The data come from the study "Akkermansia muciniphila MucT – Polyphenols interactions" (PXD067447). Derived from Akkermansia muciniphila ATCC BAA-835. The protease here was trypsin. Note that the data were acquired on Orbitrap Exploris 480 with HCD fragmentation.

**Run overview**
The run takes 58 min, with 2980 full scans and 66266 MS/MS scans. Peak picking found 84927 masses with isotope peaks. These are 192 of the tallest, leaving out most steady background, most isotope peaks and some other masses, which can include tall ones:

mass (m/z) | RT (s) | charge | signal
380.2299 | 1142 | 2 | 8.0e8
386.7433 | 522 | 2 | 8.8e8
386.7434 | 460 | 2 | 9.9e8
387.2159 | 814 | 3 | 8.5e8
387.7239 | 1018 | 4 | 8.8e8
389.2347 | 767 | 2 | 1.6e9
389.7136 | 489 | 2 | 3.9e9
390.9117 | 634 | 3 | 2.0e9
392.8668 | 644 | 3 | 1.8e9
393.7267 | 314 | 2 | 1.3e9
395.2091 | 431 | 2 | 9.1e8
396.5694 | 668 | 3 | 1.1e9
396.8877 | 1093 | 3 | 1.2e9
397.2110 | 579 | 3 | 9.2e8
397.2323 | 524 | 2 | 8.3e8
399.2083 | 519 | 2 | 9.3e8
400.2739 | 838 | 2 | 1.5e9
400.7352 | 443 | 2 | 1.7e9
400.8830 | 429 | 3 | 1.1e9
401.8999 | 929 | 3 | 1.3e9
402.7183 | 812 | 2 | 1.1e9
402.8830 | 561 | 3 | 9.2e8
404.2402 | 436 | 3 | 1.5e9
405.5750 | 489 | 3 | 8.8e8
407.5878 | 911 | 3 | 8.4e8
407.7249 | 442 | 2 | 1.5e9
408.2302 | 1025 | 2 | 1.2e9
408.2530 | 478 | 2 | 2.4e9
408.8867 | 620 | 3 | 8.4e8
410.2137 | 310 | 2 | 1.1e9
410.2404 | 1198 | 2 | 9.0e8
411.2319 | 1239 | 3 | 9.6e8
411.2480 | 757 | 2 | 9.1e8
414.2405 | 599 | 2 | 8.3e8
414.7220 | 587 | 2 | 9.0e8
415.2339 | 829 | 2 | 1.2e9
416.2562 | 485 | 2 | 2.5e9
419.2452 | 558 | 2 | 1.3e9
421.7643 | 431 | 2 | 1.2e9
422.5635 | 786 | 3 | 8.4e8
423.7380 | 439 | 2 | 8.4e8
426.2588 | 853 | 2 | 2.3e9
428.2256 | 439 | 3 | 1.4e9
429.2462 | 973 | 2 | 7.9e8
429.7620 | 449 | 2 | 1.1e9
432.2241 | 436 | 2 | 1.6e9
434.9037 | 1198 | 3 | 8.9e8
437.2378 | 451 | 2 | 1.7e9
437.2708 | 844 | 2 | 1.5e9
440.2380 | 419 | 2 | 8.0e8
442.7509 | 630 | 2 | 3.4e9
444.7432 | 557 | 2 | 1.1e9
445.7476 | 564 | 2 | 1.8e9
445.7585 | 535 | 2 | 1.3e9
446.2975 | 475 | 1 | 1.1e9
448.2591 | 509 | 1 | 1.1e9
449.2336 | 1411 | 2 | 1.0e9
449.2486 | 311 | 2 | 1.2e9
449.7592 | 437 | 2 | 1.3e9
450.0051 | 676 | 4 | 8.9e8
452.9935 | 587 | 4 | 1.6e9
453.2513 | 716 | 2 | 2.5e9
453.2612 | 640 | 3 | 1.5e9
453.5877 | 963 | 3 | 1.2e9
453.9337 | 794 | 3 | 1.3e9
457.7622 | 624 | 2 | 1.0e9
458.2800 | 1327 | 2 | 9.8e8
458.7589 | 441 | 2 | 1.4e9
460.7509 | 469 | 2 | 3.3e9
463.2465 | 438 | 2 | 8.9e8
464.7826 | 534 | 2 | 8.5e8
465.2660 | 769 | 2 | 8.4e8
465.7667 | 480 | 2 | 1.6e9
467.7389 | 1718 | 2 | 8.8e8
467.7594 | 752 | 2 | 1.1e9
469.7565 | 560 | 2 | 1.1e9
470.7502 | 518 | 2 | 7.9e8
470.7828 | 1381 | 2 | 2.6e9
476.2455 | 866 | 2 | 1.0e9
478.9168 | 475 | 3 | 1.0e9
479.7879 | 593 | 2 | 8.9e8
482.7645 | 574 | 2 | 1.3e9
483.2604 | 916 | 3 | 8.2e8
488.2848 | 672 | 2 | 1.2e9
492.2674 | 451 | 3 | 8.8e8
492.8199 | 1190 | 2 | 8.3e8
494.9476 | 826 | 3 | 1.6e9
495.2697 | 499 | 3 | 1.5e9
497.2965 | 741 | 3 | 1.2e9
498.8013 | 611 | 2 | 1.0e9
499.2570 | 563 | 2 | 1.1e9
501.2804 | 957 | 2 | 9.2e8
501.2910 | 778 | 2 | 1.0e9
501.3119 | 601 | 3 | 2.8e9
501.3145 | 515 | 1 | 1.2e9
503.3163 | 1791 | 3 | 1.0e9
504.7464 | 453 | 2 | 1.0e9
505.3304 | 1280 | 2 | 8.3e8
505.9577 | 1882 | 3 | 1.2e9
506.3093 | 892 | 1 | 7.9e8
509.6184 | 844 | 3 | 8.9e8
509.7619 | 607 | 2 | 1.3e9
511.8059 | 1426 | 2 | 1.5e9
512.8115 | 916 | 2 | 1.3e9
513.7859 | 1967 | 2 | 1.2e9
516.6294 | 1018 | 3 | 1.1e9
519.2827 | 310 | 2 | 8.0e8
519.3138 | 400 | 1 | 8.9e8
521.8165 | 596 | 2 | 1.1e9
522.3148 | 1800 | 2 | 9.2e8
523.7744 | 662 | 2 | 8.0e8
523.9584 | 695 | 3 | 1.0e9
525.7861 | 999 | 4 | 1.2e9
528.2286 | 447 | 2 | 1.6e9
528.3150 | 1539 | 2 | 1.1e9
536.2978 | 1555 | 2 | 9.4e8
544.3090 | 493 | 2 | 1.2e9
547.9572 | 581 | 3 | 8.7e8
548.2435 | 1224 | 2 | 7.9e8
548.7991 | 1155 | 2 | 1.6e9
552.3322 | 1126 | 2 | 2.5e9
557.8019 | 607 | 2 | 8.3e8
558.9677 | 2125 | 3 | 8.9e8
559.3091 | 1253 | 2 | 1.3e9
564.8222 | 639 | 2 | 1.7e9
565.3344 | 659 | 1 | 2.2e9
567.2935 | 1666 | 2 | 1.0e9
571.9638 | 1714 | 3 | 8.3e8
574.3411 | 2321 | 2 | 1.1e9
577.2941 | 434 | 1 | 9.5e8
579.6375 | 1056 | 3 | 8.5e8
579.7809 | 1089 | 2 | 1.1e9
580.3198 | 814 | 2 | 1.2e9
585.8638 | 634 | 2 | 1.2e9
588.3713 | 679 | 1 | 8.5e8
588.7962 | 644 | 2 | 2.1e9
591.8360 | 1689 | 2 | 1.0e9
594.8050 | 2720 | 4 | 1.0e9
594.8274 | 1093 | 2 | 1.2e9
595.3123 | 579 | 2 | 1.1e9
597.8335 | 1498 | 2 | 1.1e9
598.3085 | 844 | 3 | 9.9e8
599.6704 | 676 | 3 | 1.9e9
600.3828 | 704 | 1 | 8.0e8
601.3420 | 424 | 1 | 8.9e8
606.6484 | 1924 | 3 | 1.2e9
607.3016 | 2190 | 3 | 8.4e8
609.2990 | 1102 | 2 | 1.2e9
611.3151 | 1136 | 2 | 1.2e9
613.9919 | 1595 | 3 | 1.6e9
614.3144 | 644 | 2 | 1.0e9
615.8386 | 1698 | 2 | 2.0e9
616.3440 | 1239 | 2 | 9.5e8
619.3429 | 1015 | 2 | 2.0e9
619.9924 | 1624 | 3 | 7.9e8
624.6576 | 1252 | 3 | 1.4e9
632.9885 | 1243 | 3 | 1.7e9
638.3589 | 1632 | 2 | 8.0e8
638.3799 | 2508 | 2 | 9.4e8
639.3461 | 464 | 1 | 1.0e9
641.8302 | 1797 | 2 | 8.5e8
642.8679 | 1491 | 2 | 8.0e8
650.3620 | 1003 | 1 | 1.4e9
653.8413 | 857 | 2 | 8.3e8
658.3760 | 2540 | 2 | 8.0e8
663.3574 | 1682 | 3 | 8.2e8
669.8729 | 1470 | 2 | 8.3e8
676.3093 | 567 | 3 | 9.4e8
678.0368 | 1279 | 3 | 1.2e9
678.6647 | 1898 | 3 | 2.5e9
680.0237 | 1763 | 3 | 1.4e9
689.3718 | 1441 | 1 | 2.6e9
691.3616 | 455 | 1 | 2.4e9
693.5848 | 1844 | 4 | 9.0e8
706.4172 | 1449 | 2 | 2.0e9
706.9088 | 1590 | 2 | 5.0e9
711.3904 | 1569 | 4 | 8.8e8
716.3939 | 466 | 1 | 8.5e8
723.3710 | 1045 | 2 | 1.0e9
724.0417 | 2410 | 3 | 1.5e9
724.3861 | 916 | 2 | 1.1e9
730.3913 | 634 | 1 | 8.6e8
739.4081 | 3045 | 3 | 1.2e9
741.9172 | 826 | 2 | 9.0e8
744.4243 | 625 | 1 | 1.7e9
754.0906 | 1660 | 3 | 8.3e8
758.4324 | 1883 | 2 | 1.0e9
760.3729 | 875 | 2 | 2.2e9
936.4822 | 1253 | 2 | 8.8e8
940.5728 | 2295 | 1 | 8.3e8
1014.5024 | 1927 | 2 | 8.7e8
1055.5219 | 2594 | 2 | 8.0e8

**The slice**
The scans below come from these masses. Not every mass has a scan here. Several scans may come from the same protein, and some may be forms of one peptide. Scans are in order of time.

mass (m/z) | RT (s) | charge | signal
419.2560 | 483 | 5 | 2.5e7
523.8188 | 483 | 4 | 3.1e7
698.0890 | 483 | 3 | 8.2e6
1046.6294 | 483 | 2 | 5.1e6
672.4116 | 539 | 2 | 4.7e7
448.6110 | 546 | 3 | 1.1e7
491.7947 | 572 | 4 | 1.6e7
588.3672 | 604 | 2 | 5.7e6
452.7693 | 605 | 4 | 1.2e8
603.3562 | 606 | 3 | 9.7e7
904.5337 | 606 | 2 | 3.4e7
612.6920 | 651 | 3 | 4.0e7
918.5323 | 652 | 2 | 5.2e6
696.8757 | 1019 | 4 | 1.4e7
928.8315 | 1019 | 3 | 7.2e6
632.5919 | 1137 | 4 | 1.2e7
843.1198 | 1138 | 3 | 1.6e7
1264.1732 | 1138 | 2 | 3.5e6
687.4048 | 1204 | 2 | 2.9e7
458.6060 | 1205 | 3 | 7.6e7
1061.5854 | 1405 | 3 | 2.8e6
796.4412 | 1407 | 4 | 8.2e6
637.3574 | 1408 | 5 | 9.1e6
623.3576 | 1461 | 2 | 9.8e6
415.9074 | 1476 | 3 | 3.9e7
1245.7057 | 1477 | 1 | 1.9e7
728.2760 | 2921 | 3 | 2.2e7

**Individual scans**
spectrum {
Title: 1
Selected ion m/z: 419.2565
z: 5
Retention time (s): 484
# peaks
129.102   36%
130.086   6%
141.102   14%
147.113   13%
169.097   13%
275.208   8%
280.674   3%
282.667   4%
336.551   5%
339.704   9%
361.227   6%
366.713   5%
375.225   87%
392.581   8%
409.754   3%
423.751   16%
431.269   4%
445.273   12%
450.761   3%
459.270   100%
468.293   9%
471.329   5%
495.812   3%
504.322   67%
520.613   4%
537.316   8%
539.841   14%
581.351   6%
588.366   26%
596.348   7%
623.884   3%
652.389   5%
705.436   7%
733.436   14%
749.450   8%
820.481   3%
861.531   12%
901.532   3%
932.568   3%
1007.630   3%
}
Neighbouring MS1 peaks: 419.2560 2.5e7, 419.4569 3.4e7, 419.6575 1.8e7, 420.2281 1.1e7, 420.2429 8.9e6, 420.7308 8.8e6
Peptide: KRAPQPAPAPAPSRPVPVKK
Conf.: very high
Other contenders: n/a
From: Translation initiation factor IF-2 (infB, B2UQQ3)
Labelled peaks: 459.270 b9++; 375.225 b7++; 504.322 y9++; 129.102 y1-H2O; 588.366 y11++; 423.751 b8++; 141.102 internal-AP-CO; 539.841 y10++; 169.097 internal-AP; 147.113 y1; 339.704 b6++; 392.581 y11+++; 275.208 y2; 749.450 b7; 537.316 internal-PSRPV; 581.351 b5; 130.086 y1-NH3; 471.329 y4; 366.713 b7-NH3++; 336.551 y9+++; 282.667 b5-NH3++; 820.481 y16++; 495.812 y9-NH3++; 1007.630 y9; 623.884 y12++; 450.761 b9-NH3++

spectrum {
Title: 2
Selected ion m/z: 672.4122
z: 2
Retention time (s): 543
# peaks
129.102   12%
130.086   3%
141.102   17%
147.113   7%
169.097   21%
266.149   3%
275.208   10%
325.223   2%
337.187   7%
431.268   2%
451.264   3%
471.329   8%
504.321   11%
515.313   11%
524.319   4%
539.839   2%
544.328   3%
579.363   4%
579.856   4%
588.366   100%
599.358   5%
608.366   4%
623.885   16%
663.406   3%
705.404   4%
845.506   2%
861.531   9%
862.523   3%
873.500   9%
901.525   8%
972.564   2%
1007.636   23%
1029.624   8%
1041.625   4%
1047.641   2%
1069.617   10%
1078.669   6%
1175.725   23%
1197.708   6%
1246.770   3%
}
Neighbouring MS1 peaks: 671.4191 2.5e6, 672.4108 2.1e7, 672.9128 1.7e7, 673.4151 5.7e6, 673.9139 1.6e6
Compared with scan 1, the neutral mass is about 748.44 Da lighter. The peaks in common include scan 1's y1, y2, y4, y9, y9++, y10++, y11++ and y12++.
Peptide: PAPAPSRPVPVKK
Conf.: very high
Other contenders: n/a
From: Translation initiation factor IF-2 (infB, B2UQQ3)
Labelled peaks: 588.366 y11++; 1175.725 y11; 1007.636 y9; 169.097 b2; 141.102 a2; 623.885 y12++; 129.102 y1-H2O; 504.321 y9++; 1069.617 b11; 275.208 y2; 873.500 b9; 471.329 y4; 337.187 b4; 147.113 y1; 1197.708 b12; 1078.669 y10; 599.358 b12++; 1041.625 a11; 579.363 y11-H2O++; 579.856 y11-NH3++; 1246.770 y12; 266.149 b3; 663.406 p-H2O++; 130.086 y1-NH3; 325.223 internal-PVK; 539.839 y10++

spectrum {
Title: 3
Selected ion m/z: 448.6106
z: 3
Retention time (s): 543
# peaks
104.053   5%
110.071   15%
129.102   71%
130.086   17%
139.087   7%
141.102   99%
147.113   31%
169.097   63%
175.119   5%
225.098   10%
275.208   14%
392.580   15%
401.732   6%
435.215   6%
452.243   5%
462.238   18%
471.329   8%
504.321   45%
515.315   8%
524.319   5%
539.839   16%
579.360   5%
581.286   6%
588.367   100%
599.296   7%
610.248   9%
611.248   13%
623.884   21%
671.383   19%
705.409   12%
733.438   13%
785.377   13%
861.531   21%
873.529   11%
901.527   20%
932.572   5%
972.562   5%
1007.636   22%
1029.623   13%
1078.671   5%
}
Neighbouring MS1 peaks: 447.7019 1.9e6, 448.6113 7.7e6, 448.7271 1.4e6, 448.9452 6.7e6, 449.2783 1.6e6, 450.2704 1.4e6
The same neutral mass as scan 2, at another charge and at about the same time. Shared peaks include that scan's y2, y4, y9, y9++, y10, y10++, y11++ and y12++.
Peptide: PAPAPSRPVPVKK
Conf.: very high
Other contenders: n/a
From: Translation initiation factor IF-2 (infB, B2UQQ3)
Labelled peaks: 588.367 y11++; 141.102 a2; 129.102 y1-H2O; 169.097 b2; 504.321 y9++; 147.113 y1; 1007.636 y9; 623.884 y12++; 130.086 y1-NH3; 539.839 y10++; 392.580 y11+++; 275.208 y2; 471.329 y4; 1078.671 y10; 579.360 y11-H2O++

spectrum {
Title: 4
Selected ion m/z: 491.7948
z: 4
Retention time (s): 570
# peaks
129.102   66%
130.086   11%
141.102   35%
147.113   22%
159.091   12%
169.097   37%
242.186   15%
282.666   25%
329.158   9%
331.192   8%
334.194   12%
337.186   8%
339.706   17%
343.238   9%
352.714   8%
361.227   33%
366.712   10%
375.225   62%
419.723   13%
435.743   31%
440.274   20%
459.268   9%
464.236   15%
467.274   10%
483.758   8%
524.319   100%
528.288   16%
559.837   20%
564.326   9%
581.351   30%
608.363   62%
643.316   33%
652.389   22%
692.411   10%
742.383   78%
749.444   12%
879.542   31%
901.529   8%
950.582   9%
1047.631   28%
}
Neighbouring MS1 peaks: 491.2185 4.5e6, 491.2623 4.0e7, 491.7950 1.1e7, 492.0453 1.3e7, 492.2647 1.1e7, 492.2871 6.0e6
Against scan 1, this peptide measures about 128.10 Da lighter. Recurring here: scan 1's b5, b6++, b7, b7++, b9++ and y1. Moved by the same mass, divided by the ion's charge: scan 1's y4 to 343.238 (y3 here), y9 to 879.542 (y8 here), y9++ to 440.274 (y8++ here), y11++ to 524.319 (y10++ here), y12++ to 559.837 (y11++ here).
Peptide: KRAPQPAPAPAPSRPVPVK
Conf.: very high
Other contenders: n/a
From: Translation initiation factor IF-2 (infB, B2UQQ3)
Labelled peaks: 524.319 y10++; 129.102 y1-H2O; 375.225 b7++; 608.363 y12++; 169.097 internal-AP; 141.102 internal-AP-CO; 879.542 y8; 581.351 b5; 1047.631 y10; 282.666 b5-NH3++; 147.113 y1; 559.837 y11++; 440.274 y8++; 339.706 b6++; 749.444 b7; 130.086 y1-NH3; 366.712 b7-NH3++; 692.411 y14++; 467.274 y9-NH3++; 564.326 b5-NH3; 459.268 b9++; 343.238 y3; 950.582 y9; 337.186 internal-PAPA; 331.192 b6-NH3++

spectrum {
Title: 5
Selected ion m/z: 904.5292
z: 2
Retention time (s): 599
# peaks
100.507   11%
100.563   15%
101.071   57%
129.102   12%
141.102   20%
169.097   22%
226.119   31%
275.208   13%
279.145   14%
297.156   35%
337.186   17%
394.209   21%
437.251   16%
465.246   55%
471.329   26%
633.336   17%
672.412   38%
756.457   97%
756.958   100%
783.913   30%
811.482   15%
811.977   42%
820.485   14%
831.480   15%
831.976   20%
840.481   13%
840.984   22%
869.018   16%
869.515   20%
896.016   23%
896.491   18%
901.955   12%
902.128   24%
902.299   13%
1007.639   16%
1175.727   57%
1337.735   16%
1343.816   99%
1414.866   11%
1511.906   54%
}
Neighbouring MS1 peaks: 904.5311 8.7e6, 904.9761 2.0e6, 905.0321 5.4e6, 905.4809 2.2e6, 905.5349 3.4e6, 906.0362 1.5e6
Against scan 1, this peptide measures about 284.20 Da lighter. The peaks in common include that scan's y2, y4, y9 and y16++. Moved by the same mass: that scan's b5 to 297.156 (b3 here), b7 to 465.246 (b5 here).
Peptide: APQPAPAPAPSRPVPVKK
Conf.: very high
Other contenders: n/a
From: Translation initiation factor IF-2 (infB, B2UQQ3)
Labelled peaks: 756.958 y15++ iso1; 1343.816 y13; 756.457 y15++; 1175.727 y11; 101.071 imm Q; 465.246 b5; 1511.906 y15; 811.977 y16-NH3++; 672.412 y13++; 297.156 b3; 226.119 internal-PQ; 471.329 y4; 896.016 p-NH3++; 169.097 b2; 394.209 b4; 869.515 y17++ iso1; 831.976 b17++ iso1; 141.102 a2; 633.336 b7; 337.186 internal-PAPA; 869.018 y17++; 437.251 a5; 1007.639 y9; 1337.735 b14; 831.480 b17++; 811.482 y16-H2O++; 820.485 y16++; 279.145 b3-H2O; 275.208 y2; 129.102 y1-H2O; 1414.866 y14

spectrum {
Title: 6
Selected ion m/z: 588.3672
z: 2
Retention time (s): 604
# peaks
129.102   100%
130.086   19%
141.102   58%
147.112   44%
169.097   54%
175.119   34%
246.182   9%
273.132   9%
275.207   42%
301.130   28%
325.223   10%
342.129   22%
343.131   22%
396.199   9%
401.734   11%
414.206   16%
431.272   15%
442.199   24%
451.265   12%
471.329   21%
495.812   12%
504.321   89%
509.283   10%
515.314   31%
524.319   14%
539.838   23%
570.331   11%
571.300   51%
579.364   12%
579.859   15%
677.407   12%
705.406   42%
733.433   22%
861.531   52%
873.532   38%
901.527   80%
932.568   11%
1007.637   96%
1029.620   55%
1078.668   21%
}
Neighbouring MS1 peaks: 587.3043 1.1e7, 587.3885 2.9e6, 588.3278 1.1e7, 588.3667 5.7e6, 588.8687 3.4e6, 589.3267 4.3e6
Compared with scan 2, this peptide measures about 168.09 Da lighter. The peaks in common include scan 2's b2, y1, y2, y4, y9, y9++, y10 and y10++. Moved by the same mass, divided by the ion's charge: that scan's b9 to 705.406 (b7 here), b11 to 901.527 (b9 here), b12 to 1029.620 (b10 here), b12++ to 515.314 (b10++ here).
Peptide: PAPSRPVPVKK
Conf.: very high
Other contenders: n/a
From: Translation initiation factor IF-2 (infB, B2UQQ3)
Labelled peaks: 129.102 y1-H2O; 1007.637 y9; 504.321 y9++; 901.527 b9; 141.102 a2; 1029.620 b10; 169.097 b2; 147.112 y1; 275.207 y2; 705.406 b7; 873.532 a9; 515.314 b10++; 539.838 y10++; 1078.668 y10; 471.329 y4; 130.086 y1-NH3; 579.859 p-NH3++; 677.407 a7; 495.812 y9-NH3++; 451.265 b9++; 579.364 p-H2O++; 401.734 b8++; 509.283 b5; 325.223 internal-PVK

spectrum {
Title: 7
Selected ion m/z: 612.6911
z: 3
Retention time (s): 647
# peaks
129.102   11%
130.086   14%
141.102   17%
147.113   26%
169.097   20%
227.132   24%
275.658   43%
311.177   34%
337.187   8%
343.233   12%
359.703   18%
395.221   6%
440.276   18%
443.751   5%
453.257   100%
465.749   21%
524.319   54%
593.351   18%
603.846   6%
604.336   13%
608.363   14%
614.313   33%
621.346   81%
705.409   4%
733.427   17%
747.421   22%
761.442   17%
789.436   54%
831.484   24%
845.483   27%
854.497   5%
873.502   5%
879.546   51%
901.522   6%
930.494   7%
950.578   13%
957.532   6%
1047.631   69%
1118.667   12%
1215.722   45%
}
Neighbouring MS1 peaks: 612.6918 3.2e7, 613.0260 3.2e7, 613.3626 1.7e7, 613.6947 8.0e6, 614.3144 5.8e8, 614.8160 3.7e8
Against scan 4, this peptide measures about 128.10 Da lighter. Shared peaks include that scan's y1, y3, y8, y8++, y9, y10, y10++ and y12++. Shifted by that mass, divided by the ion's charge: scan 4's b5 to 453.257 (b4 here), b6++ to 275.658 (b5++ here), b7 to 621.346 (b6 here), b7++ to 311.177 (b6++ here), b9++ to 395.221 (b8++ here).
Peptide: RAPQPAPAPAPSRPVPVK
Conf.: very high
Other contenders: n/a
From: Translation initiation factor IF-2 (infB, B2UQQ3)
Labelled peaks: 453.257 b4; 621.346 b6; 1047.631 y10; 789.436 b8; 524.319 y10++; 879.546 y8; 1215.722 y12; 275.658 b5++; 311.177 b6++; 845.483 b17++; 147.113 y1; 831.484 y17-H2O++; 227.132 b4++; 747.421 b15++; 169.097 internal-AP; 359.703 b7++; 593.351 a6; 440.276 y8++; 141.102 internal-AP-CO; 761.442 a8; 608.363 y12++; 130.086 y1-NH3; 950.578 y9; 343.233 y3; 1118.667 y11; 129.102 y1-H2O; 337.187 internal-PAPA; 957.532 b10; 395.221 b8++; 443.751 b9++

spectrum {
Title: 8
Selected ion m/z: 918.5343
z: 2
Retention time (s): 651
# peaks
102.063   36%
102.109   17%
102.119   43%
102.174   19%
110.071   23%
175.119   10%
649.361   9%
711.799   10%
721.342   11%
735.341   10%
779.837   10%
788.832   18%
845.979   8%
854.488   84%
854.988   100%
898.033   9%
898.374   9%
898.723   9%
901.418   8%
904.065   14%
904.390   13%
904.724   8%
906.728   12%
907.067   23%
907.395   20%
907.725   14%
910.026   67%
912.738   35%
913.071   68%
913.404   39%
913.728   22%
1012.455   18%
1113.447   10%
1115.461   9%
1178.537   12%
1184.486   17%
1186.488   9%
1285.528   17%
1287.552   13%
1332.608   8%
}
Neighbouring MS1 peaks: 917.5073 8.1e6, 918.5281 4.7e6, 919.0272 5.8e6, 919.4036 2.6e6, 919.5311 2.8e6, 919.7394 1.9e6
Peptide: RAPQPAPAPAPSRPVPVK
Conf.: low
Other contenders: n/a
From: Translation initiation factor IF-2 (infB, B2UQQ3), if the peptide is right
Labelled peaks: 910.026 p-NH3++; 649.361 b13++

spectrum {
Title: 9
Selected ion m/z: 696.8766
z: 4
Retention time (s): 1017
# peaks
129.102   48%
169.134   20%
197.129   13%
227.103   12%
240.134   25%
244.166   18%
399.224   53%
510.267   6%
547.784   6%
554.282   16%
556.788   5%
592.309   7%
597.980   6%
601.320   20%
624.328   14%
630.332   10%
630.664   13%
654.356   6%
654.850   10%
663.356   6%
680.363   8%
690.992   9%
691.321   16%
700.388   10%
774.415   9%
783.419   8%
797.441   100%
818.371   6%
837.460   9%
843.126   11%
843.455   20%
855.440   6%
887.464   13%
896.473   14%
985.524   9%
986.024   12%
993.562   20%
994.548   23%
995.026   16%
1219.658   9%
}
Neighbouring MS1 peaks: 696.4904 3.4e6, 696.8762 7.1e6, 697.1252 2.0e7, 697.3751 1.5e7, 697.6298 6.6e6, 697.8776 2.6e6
Peptide: EKGGGVKAQQEPVKEPEPVPVVEEPK
Conf.: high
Other contenders: n/a
From: Translation initiation factor IF-2 (infB, B2UQQ3)
Labelled peaks: 797.441 y7; 399.224 y7++; 129.102 y1-H2O; 240.134 b2-H2O; 169.134 internal-PV-CO; 993.562 y9; 843.455 y24+++ iso1; 601.320 y5; 244.166 y2; 554.282 internal-PVVEE; 896.473 b17++; 197.129 internal-PV; 630.664 b18+++ iso1; 887.464 b17-H2O++; 227.103 internal-EP; 986.024 b19-H2O++ iso1; 843.126 y24+++; 630.332 b18+++; 654.850 b13++; 700.388 y6; 837.460 b9-H2O; 1219.658 y11; 774.415 b15-H2O++; 985.524 b19-H2O++; 680.363 internal-PVKEPE; 783.419 b15++; 547.784 b11-H2O++; 663.356 b19+++; 597.980 b17+++; 510.267 b6-H2O; 556.788 b11++

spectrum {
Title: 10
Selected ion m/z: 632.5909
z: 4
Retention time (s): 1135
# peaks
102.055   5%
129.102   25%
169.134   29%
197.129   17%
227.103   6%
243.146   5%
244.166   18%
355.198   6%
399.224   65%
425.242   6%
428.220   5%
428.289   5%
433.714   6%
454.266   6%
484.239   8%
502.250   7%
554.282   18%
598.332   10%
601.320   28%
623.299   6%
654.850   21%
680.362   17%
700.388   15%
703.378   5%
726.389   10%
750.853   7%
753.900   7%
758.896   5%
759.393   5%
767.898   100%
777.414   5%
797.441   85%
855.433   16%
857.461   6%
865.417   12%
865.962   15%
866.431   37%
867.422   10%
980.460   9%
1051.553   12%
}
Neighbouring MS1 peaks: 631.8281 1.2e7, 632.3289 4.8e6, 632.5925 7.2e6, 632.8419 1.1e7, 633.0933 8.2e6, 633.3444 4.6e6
Against scan 9, the neutral mass is about 257.14 Da lighter. Recurring here: that scan's y2, y5, y6, y7 and y7++. Moved by the same mass, divided by the ion's charge: scan 9's b11++ to 428.220 (b9++ here), b15++ to 654.850 (b13++ here), b17++ to 767.898 (b15++ here).
Peptide: GGGVKAQQEPVKEPEPVPVVEEPK
Conf.: very high
Other contenders: n/a
From: Translation initiation factor IF-2 (infB, B2UQQ3)
Labelled peaks: 767.898 b15++; 797.441 y7; 399.224 y7++; 169.134 internal-PV-CO; 601.320 y5; 129.102 y1-H2O; 654.850 b13++; 244.166 y2; 554.282 internal-PVVEE; 197.129 internal-PV; 680.362 internal-PVKEPE; 855.433 b9; 700.388 y6; 865.962 b17++; 1051.553 b11; 726.389 b8; 598.332 b7; 484.239 y4-H2O; 502.250 y4; 355.198 y3-H2O; 227.103 internal-EP; 454.266 internal-EPVK; 425.242 internal-PVVE; 102.055 imm E; 703.378 b14++; 759.393 b15-H2O++ iso1; 428.220 b9++; 758.896 b15-H2O++

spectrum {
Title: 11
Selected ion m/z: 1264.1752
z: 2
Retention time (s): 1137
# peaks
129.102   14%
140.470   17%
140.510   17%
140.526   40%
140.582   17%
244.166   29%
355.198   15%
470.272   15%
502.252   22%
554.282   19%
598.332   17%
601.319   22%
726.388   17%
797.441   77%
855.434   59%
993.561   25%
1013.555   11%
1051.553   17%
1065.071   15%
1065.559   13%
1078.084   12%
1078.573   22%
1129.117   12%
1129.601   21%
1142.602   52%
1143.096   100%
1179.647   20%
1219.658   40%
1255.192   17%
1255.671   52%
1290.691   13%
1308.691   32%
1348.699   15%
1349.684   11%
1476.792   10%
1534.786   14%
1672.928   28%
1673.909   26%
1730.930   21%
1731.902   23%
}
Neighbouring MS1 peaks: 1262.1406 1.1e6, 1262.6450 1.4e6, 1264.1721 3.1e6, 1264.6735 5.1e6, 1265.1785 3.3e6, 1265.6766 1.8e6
Same neutral mass as scan 10, in a different charge state and at about the same time. The peaks in common include that scan's b7, b8, b9, b11, y2, y4, y5 and y7.
Peptide: GGGVKAQQEPVKEPEPVPVVEEPK
Conf.: very high
Other contenders: n/a
From: Translation initiation factor IF-2 (infB, B2UQQ3)
Labelled peaks: 1143.096 b22++ iso1; 797.441 y7; 855.434 b9; 1142.602 b22++; 1255.671 p-NH3++; 1219.658 y11; 1308.691 b13; 244.166 y2; 1672.928 y15; 993.561 y9; 601.319 y5; 502.252 y4; 1179.647 b12; 554.282 internal-PVVEE; 1051.553 b11; 598.332 b7; 726.388 b8; 470.272 b6; 355.198 y3-H2O; 1348.699 y12; 1065.071 y19++; 1534.786 b15; 129.102 y1-H2O; 1290.691 b13-H2O; 1129.117 y20++; 1078.084 b21++; 1013.555 b20++; 1476.792 y13

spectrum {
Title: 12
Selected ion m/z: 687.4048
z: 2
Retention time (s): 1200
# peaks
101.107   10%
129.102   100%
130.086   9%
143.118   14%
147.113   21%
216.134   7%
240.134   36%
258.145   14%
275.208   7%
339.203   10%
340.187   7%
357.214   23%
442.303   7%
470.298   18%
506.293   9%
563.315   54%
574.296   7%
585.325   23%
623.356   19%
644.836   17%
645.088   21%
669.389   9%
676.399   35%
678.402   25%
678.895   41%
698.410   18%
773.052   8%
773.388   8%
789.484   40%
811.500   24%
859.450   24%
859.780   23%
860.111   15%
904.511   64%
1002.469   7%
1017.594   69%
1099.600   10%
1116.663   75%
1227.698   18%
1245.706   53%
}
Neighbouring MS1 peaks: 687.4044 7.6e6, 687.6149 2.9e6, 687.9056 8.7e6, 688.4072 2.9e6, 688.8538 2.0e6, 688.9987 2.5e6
Peptide: KEVLDLIGGSSKK
Conf.: very high
Other contenders: n/a
From: Translation initiation factor IF-2 (infB, B2UQQ3)
Labelled peaks: 129.102 y1-H2O; 1116.663 y11; 1017.594 y10; 904.511 y9; 563.315 y6; 1245.706 y12; 678.895 p-NH3++; 789.484 y8; 240.134 b2-H2O; 676.399 y7; 678.402 p-H2O++; 811.500 b7; 585.325 b5; 357.214 b3; 147.113 y1; 623.356 y12++; 698.410 b6; 1227.698 b12; 470.298 b4; 258.145 b2; 339.203 b3-H2O; 101.107 a1; 1099.600 b11; 130.086 y1-NH3; 506.293 y5; 216.134 internal-SK; 442.303 a4; 340.187 b3-NH3; 275.208 y2

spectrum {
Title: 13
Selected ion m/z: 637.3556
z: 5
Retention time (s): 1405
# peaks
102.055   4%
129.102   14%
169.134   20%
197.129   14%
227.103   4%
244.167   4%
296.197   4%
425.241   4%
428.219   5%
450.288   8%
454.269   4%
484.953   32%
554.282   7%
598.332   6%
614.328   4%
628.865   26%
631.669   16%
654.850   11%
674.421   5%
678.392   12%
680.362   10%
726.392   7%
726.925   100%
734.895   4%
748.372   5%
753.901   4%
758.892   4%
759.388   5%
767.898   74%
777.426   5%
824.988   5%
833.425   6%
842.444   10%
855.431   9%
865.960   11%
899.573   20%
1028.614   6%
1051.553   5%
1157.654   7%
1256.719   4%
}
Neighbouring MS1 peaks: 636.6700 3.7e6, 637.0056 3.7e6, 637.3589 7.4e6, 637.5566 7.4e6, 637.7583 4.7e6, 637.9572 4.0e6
Relative to scan 11, this peptide measures about 655.41 Da heavier. Recurring here: that scan's b7, b8, b9 and b11. Moved by the same mass: that scan's y2 to 899.573 (y8 here), y4 to 1157.654 (y10 here), y5 to 1256.719 (y11 here).
Peptide: GGGVKAQQEPVKEPEPVPVVEEPKATLITR
Conf.: high
Other contenders: n/a
From: Translation initiation factor IF-2 (infB, B2UQQ3)
Labelled peaks: 726.925 y13++; 767.898 b15++; 484.953 y13+++; 628.865 y11++; 899.573 y8; 169.134 internal-PV-CO; 197.129 internal-PV; 654.850 b13++; 865.960 b17++; 680.362 internal-PVKEPE; 855.431 b9; 450.288 y8++; 554.282 internal-PVVEE; 726.392 b8; 1157.654 y10; 598.332 b7; 1028.614 y9; 428.219 b9++; 674.421 y6; 1051.553 b11; 759.388 b15-NH3++; 824.988 y15++; 102.055 imm E; 758.892 b15-H2O++; 425.241 internal-PVVE; 227.103 internal-EP; 1256.719 y11; 454.269 internal-EPVK; 296.197 internal-VPV

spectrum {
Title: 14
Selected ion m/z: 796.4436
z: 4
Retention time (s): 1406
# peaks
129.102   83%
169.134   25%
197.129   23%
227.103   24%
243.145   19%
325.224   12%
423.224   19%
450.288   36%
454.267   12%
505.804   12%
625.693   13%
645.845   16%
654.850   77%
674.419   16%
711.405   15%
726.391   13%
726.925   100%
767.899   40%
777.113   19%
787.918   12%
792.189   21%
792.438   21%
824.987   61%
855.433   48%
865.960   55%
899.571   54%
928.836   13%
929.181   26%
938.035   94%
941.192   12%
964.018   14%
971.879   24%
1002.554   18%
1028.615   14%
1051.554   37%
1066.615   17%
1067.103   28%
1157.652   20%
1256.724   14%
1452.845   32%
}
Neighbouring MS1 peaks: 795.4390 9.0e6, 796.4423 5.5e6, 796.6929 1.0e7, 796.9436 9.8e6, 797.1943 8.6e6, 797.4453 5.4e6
The same neutral mass as scan 13, at another charge and at about the same time. The peaks in common include scan 13's y6, y8, y8++, y9, y10, y11, y13++ and y15++.
Peptide: GGGVKAQQEPVKEPEPVPVVEEPKATLITR
Conf.: high
Other contenders: n/a
From: Translation initiation factor IF-2 (infB, B2UQQ3)
Labelled peaks: 726.925 y13++; 938.035 y17++; 654.850 b13++; 824.987 y15++; 865.960 b17++; 899.571 y8; 855.433 b9; 767.899 b15++; 1051.554 b11; 450.288 y8++; 1452.845 y13; 169.134 internal-PV-CO; 227.103 internal-EP; 197.129 internal-PV; 792.438 p-NH3++++ iso1; 792.189 p-NH3++++; 1157.652 y10; 423.224 internal-PEPV; 1002.554 y18++; 674.419 y6; 645.845 b13-H2O++; 711.405 y19+++; 1028.615 y9; 964.018 b19++; 1256.724 y11; 625.693 y17+++; 726.391 b8; 454.267 internal-EPVK; 325.224 internal-PVK; 505.804 y9-H2O++

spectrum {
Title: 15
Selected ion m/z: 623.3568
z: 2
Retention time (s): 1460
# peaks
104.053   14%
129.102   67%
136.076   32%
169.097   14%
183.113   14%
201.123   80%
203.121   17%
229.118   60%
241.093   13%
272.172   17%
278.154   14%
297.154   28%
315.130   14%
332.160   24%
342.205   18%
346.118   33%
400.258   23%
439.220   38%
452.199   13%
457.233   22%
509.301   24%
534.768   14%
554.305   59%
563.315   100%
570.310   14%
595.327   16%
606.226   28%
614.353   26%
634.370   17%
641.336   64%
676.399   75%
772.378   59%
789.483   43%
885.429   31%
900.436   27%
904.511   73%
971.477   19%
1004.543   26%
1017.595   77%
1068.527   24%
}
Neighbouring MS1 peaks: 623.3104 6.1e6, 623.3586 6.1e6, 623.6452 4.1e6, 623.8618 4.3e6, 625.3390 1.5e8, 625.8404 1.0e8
Relative to scan 12, the neutral mass is about 128.10 Da lighter. Shared peaks include that scan's y6, y7, y8, y9 and y10. Moved by the same mass: that scan's b3 to 229.118 (b2 here), b4 to 342.205 (b3 here), b5 to 457.233 (b4 here), b6 to 570.310 (b5 here).
Peptide: EVLDLIGGSSKK
Conf.: high
Other contenders: n/a
From: Translation initiation factor IF-2 (infB, B2UQQ3)
Labelled peaks: 563.315 y6; 201.123 a2; 1017.595 y10; 676.399 y7; 904.511 y9; 129.102 y1-H2O; 229.118 b2; 789.483 y8; 439.220 b4-H2O; 614.353 p-H2O++; 509.301 y10++; 457.233 b4; 342.205 b3; 570.310 b5
Probably mixed in: VMNEAIAAPAQMSPNAPR [z=3] - 272.172 y2; 554.305 y5; 641.336 y6; 772.378 y7; 900.436 y8; 971.477 y9; 1068.527 y10

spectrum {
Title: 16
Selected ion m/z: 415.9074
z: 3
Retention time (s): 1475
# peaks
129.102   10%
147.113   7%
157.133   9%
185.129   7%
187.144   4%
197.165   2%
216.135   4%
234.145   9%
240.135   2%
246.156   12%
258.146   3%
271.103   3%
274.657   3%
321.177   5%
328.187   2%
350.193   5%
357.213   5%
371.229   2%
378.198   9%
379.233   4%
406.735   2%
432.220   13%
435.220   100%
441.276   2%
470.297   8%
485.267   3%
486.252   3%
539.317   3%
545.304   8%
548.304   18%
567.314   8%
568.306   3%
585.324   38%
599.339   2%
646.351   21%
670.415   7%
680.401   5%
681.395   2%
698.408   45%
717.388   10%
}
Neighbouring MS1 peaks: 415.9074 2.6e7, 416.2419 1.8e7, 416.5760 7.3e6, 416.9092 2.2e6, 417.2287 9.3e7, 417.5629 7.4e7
Compared with scan 12, the neutral mass is about 128.09 Da lighter. The peaks in common include scan 12's b2, b3, b4, b5, b6 and y1. Shifted by that mass: that scan's y5 to 378.198 (y4 here), y6 to 435.220 (y5 here), y7 to 548.304 (y6 here).
Peptide: KEVLDLIGGSSK
Conf.: very high
Other contenders: n/a
From: Translation initiation factor IF-2 (infB, B2UQQ3)
Labelled peaks: 435.220 y5; 698.408 b6; 585.324 b5; 548.304 y6; 129.102 y1-H2O; 234.145 y2; 378.198 y4; 470.297 b4; 567.314 b5-H2O; 670.415 a6; 147.113 y1; 357.213 b3; 680.401 b6-H2O; 321.177 y3; 216.135 y2-H2O; 274.657 y6++; 258.146 b2; 328.187 internal-VLD; 240.135 b2-H2O

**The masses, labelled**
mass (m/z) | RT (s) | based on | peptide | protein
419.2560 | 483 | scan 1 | KRAPQPAPAPAPSRPVPVKK | infB
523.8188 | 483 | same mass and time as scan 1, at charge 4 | KRAPQPAPAPAPSRPVPVKK | infB
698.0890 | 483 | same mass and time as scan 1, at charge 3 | KRAPQPAPAPAPSRPVPVKK | infB
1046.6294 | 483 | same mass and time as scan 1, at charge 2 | KRAPQPAPAPAPSRPVPVKK | infB
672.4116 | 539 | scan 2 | PAPAPSRPVPVKK | infB
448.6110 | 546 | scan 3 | PAPAPSRPVPVKK | infB
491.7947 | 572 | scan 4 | KRAPQPAPAPAPSRPVPVK | infB
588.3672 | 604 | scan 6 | PAPSRPVPVKK | infB
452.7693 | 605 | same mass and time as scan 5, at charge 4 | APQPAPAPAPSRPVPVKK | infB
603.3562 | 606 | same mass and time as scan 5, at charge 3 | APQPAPAPAPSRPVPVKK | infB
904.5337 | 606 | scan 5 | APQPAPAPAPSRPVPVKK | infB
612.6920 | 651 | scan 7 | RAPQPAPAPAPSRPVPVK | infB
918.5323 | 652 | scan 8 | RAPQPAPAPAPSRPVPVK (uncertain) | infB, if the peptide is right
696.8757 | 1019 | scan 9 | EKGGGVKAQQEPVKEPEPVPVVEEPK | infB
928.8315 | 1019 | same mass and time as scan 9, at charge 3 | EKGGGVKAQQEPVKEPEPVPVVEEPK | infB
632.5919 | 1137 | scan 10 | GGGVKAQQEPVKEPEPVPVVEEPK | infB
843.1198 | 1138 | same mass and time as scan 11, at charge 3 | GGGVKAQQEPVKEPEPVPVVEEPK | infB
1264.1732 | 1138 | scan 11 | GGGVKAQQEPVKEPEPVPVVEEPK | infB
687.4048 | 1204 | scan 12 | KEVLDLIGGSSKK | infB
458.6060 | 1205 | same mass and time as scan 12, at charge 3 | KEVLDLIGGSSKK | infB
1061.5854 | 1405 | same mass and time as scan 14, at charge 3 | GGGVKAQQEPVKEPEPVPVVEEPKATLITR | infB
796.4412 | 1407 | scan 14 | GGGVKAQQEPVKEPEPVPVVEEPKATLITR | infB
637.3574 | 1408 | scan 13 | GGGVKAQQEPVKEPEPVPVVEEPKATLITR | infB
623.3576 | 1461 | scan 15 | EVLDLIGGSSKK | infB
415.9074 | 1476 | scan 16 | KEVLDLIGGSSK | infB
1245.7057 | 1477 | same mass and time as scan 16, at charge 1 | KEVLDLIGGSSK | infB
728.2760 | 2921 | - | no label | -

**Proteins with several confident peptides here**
- Scans 1, 2, 3, 4, 5, 6, 7, 9, 10, 11, 12, 13, 14, 15 and 16: 12 peptides of Translation initiation factor IF-2 (infB, B2UQQ3). These scans cover residues 12-44 and 153-184 of its 683 residues. Scan 8 may belong here too.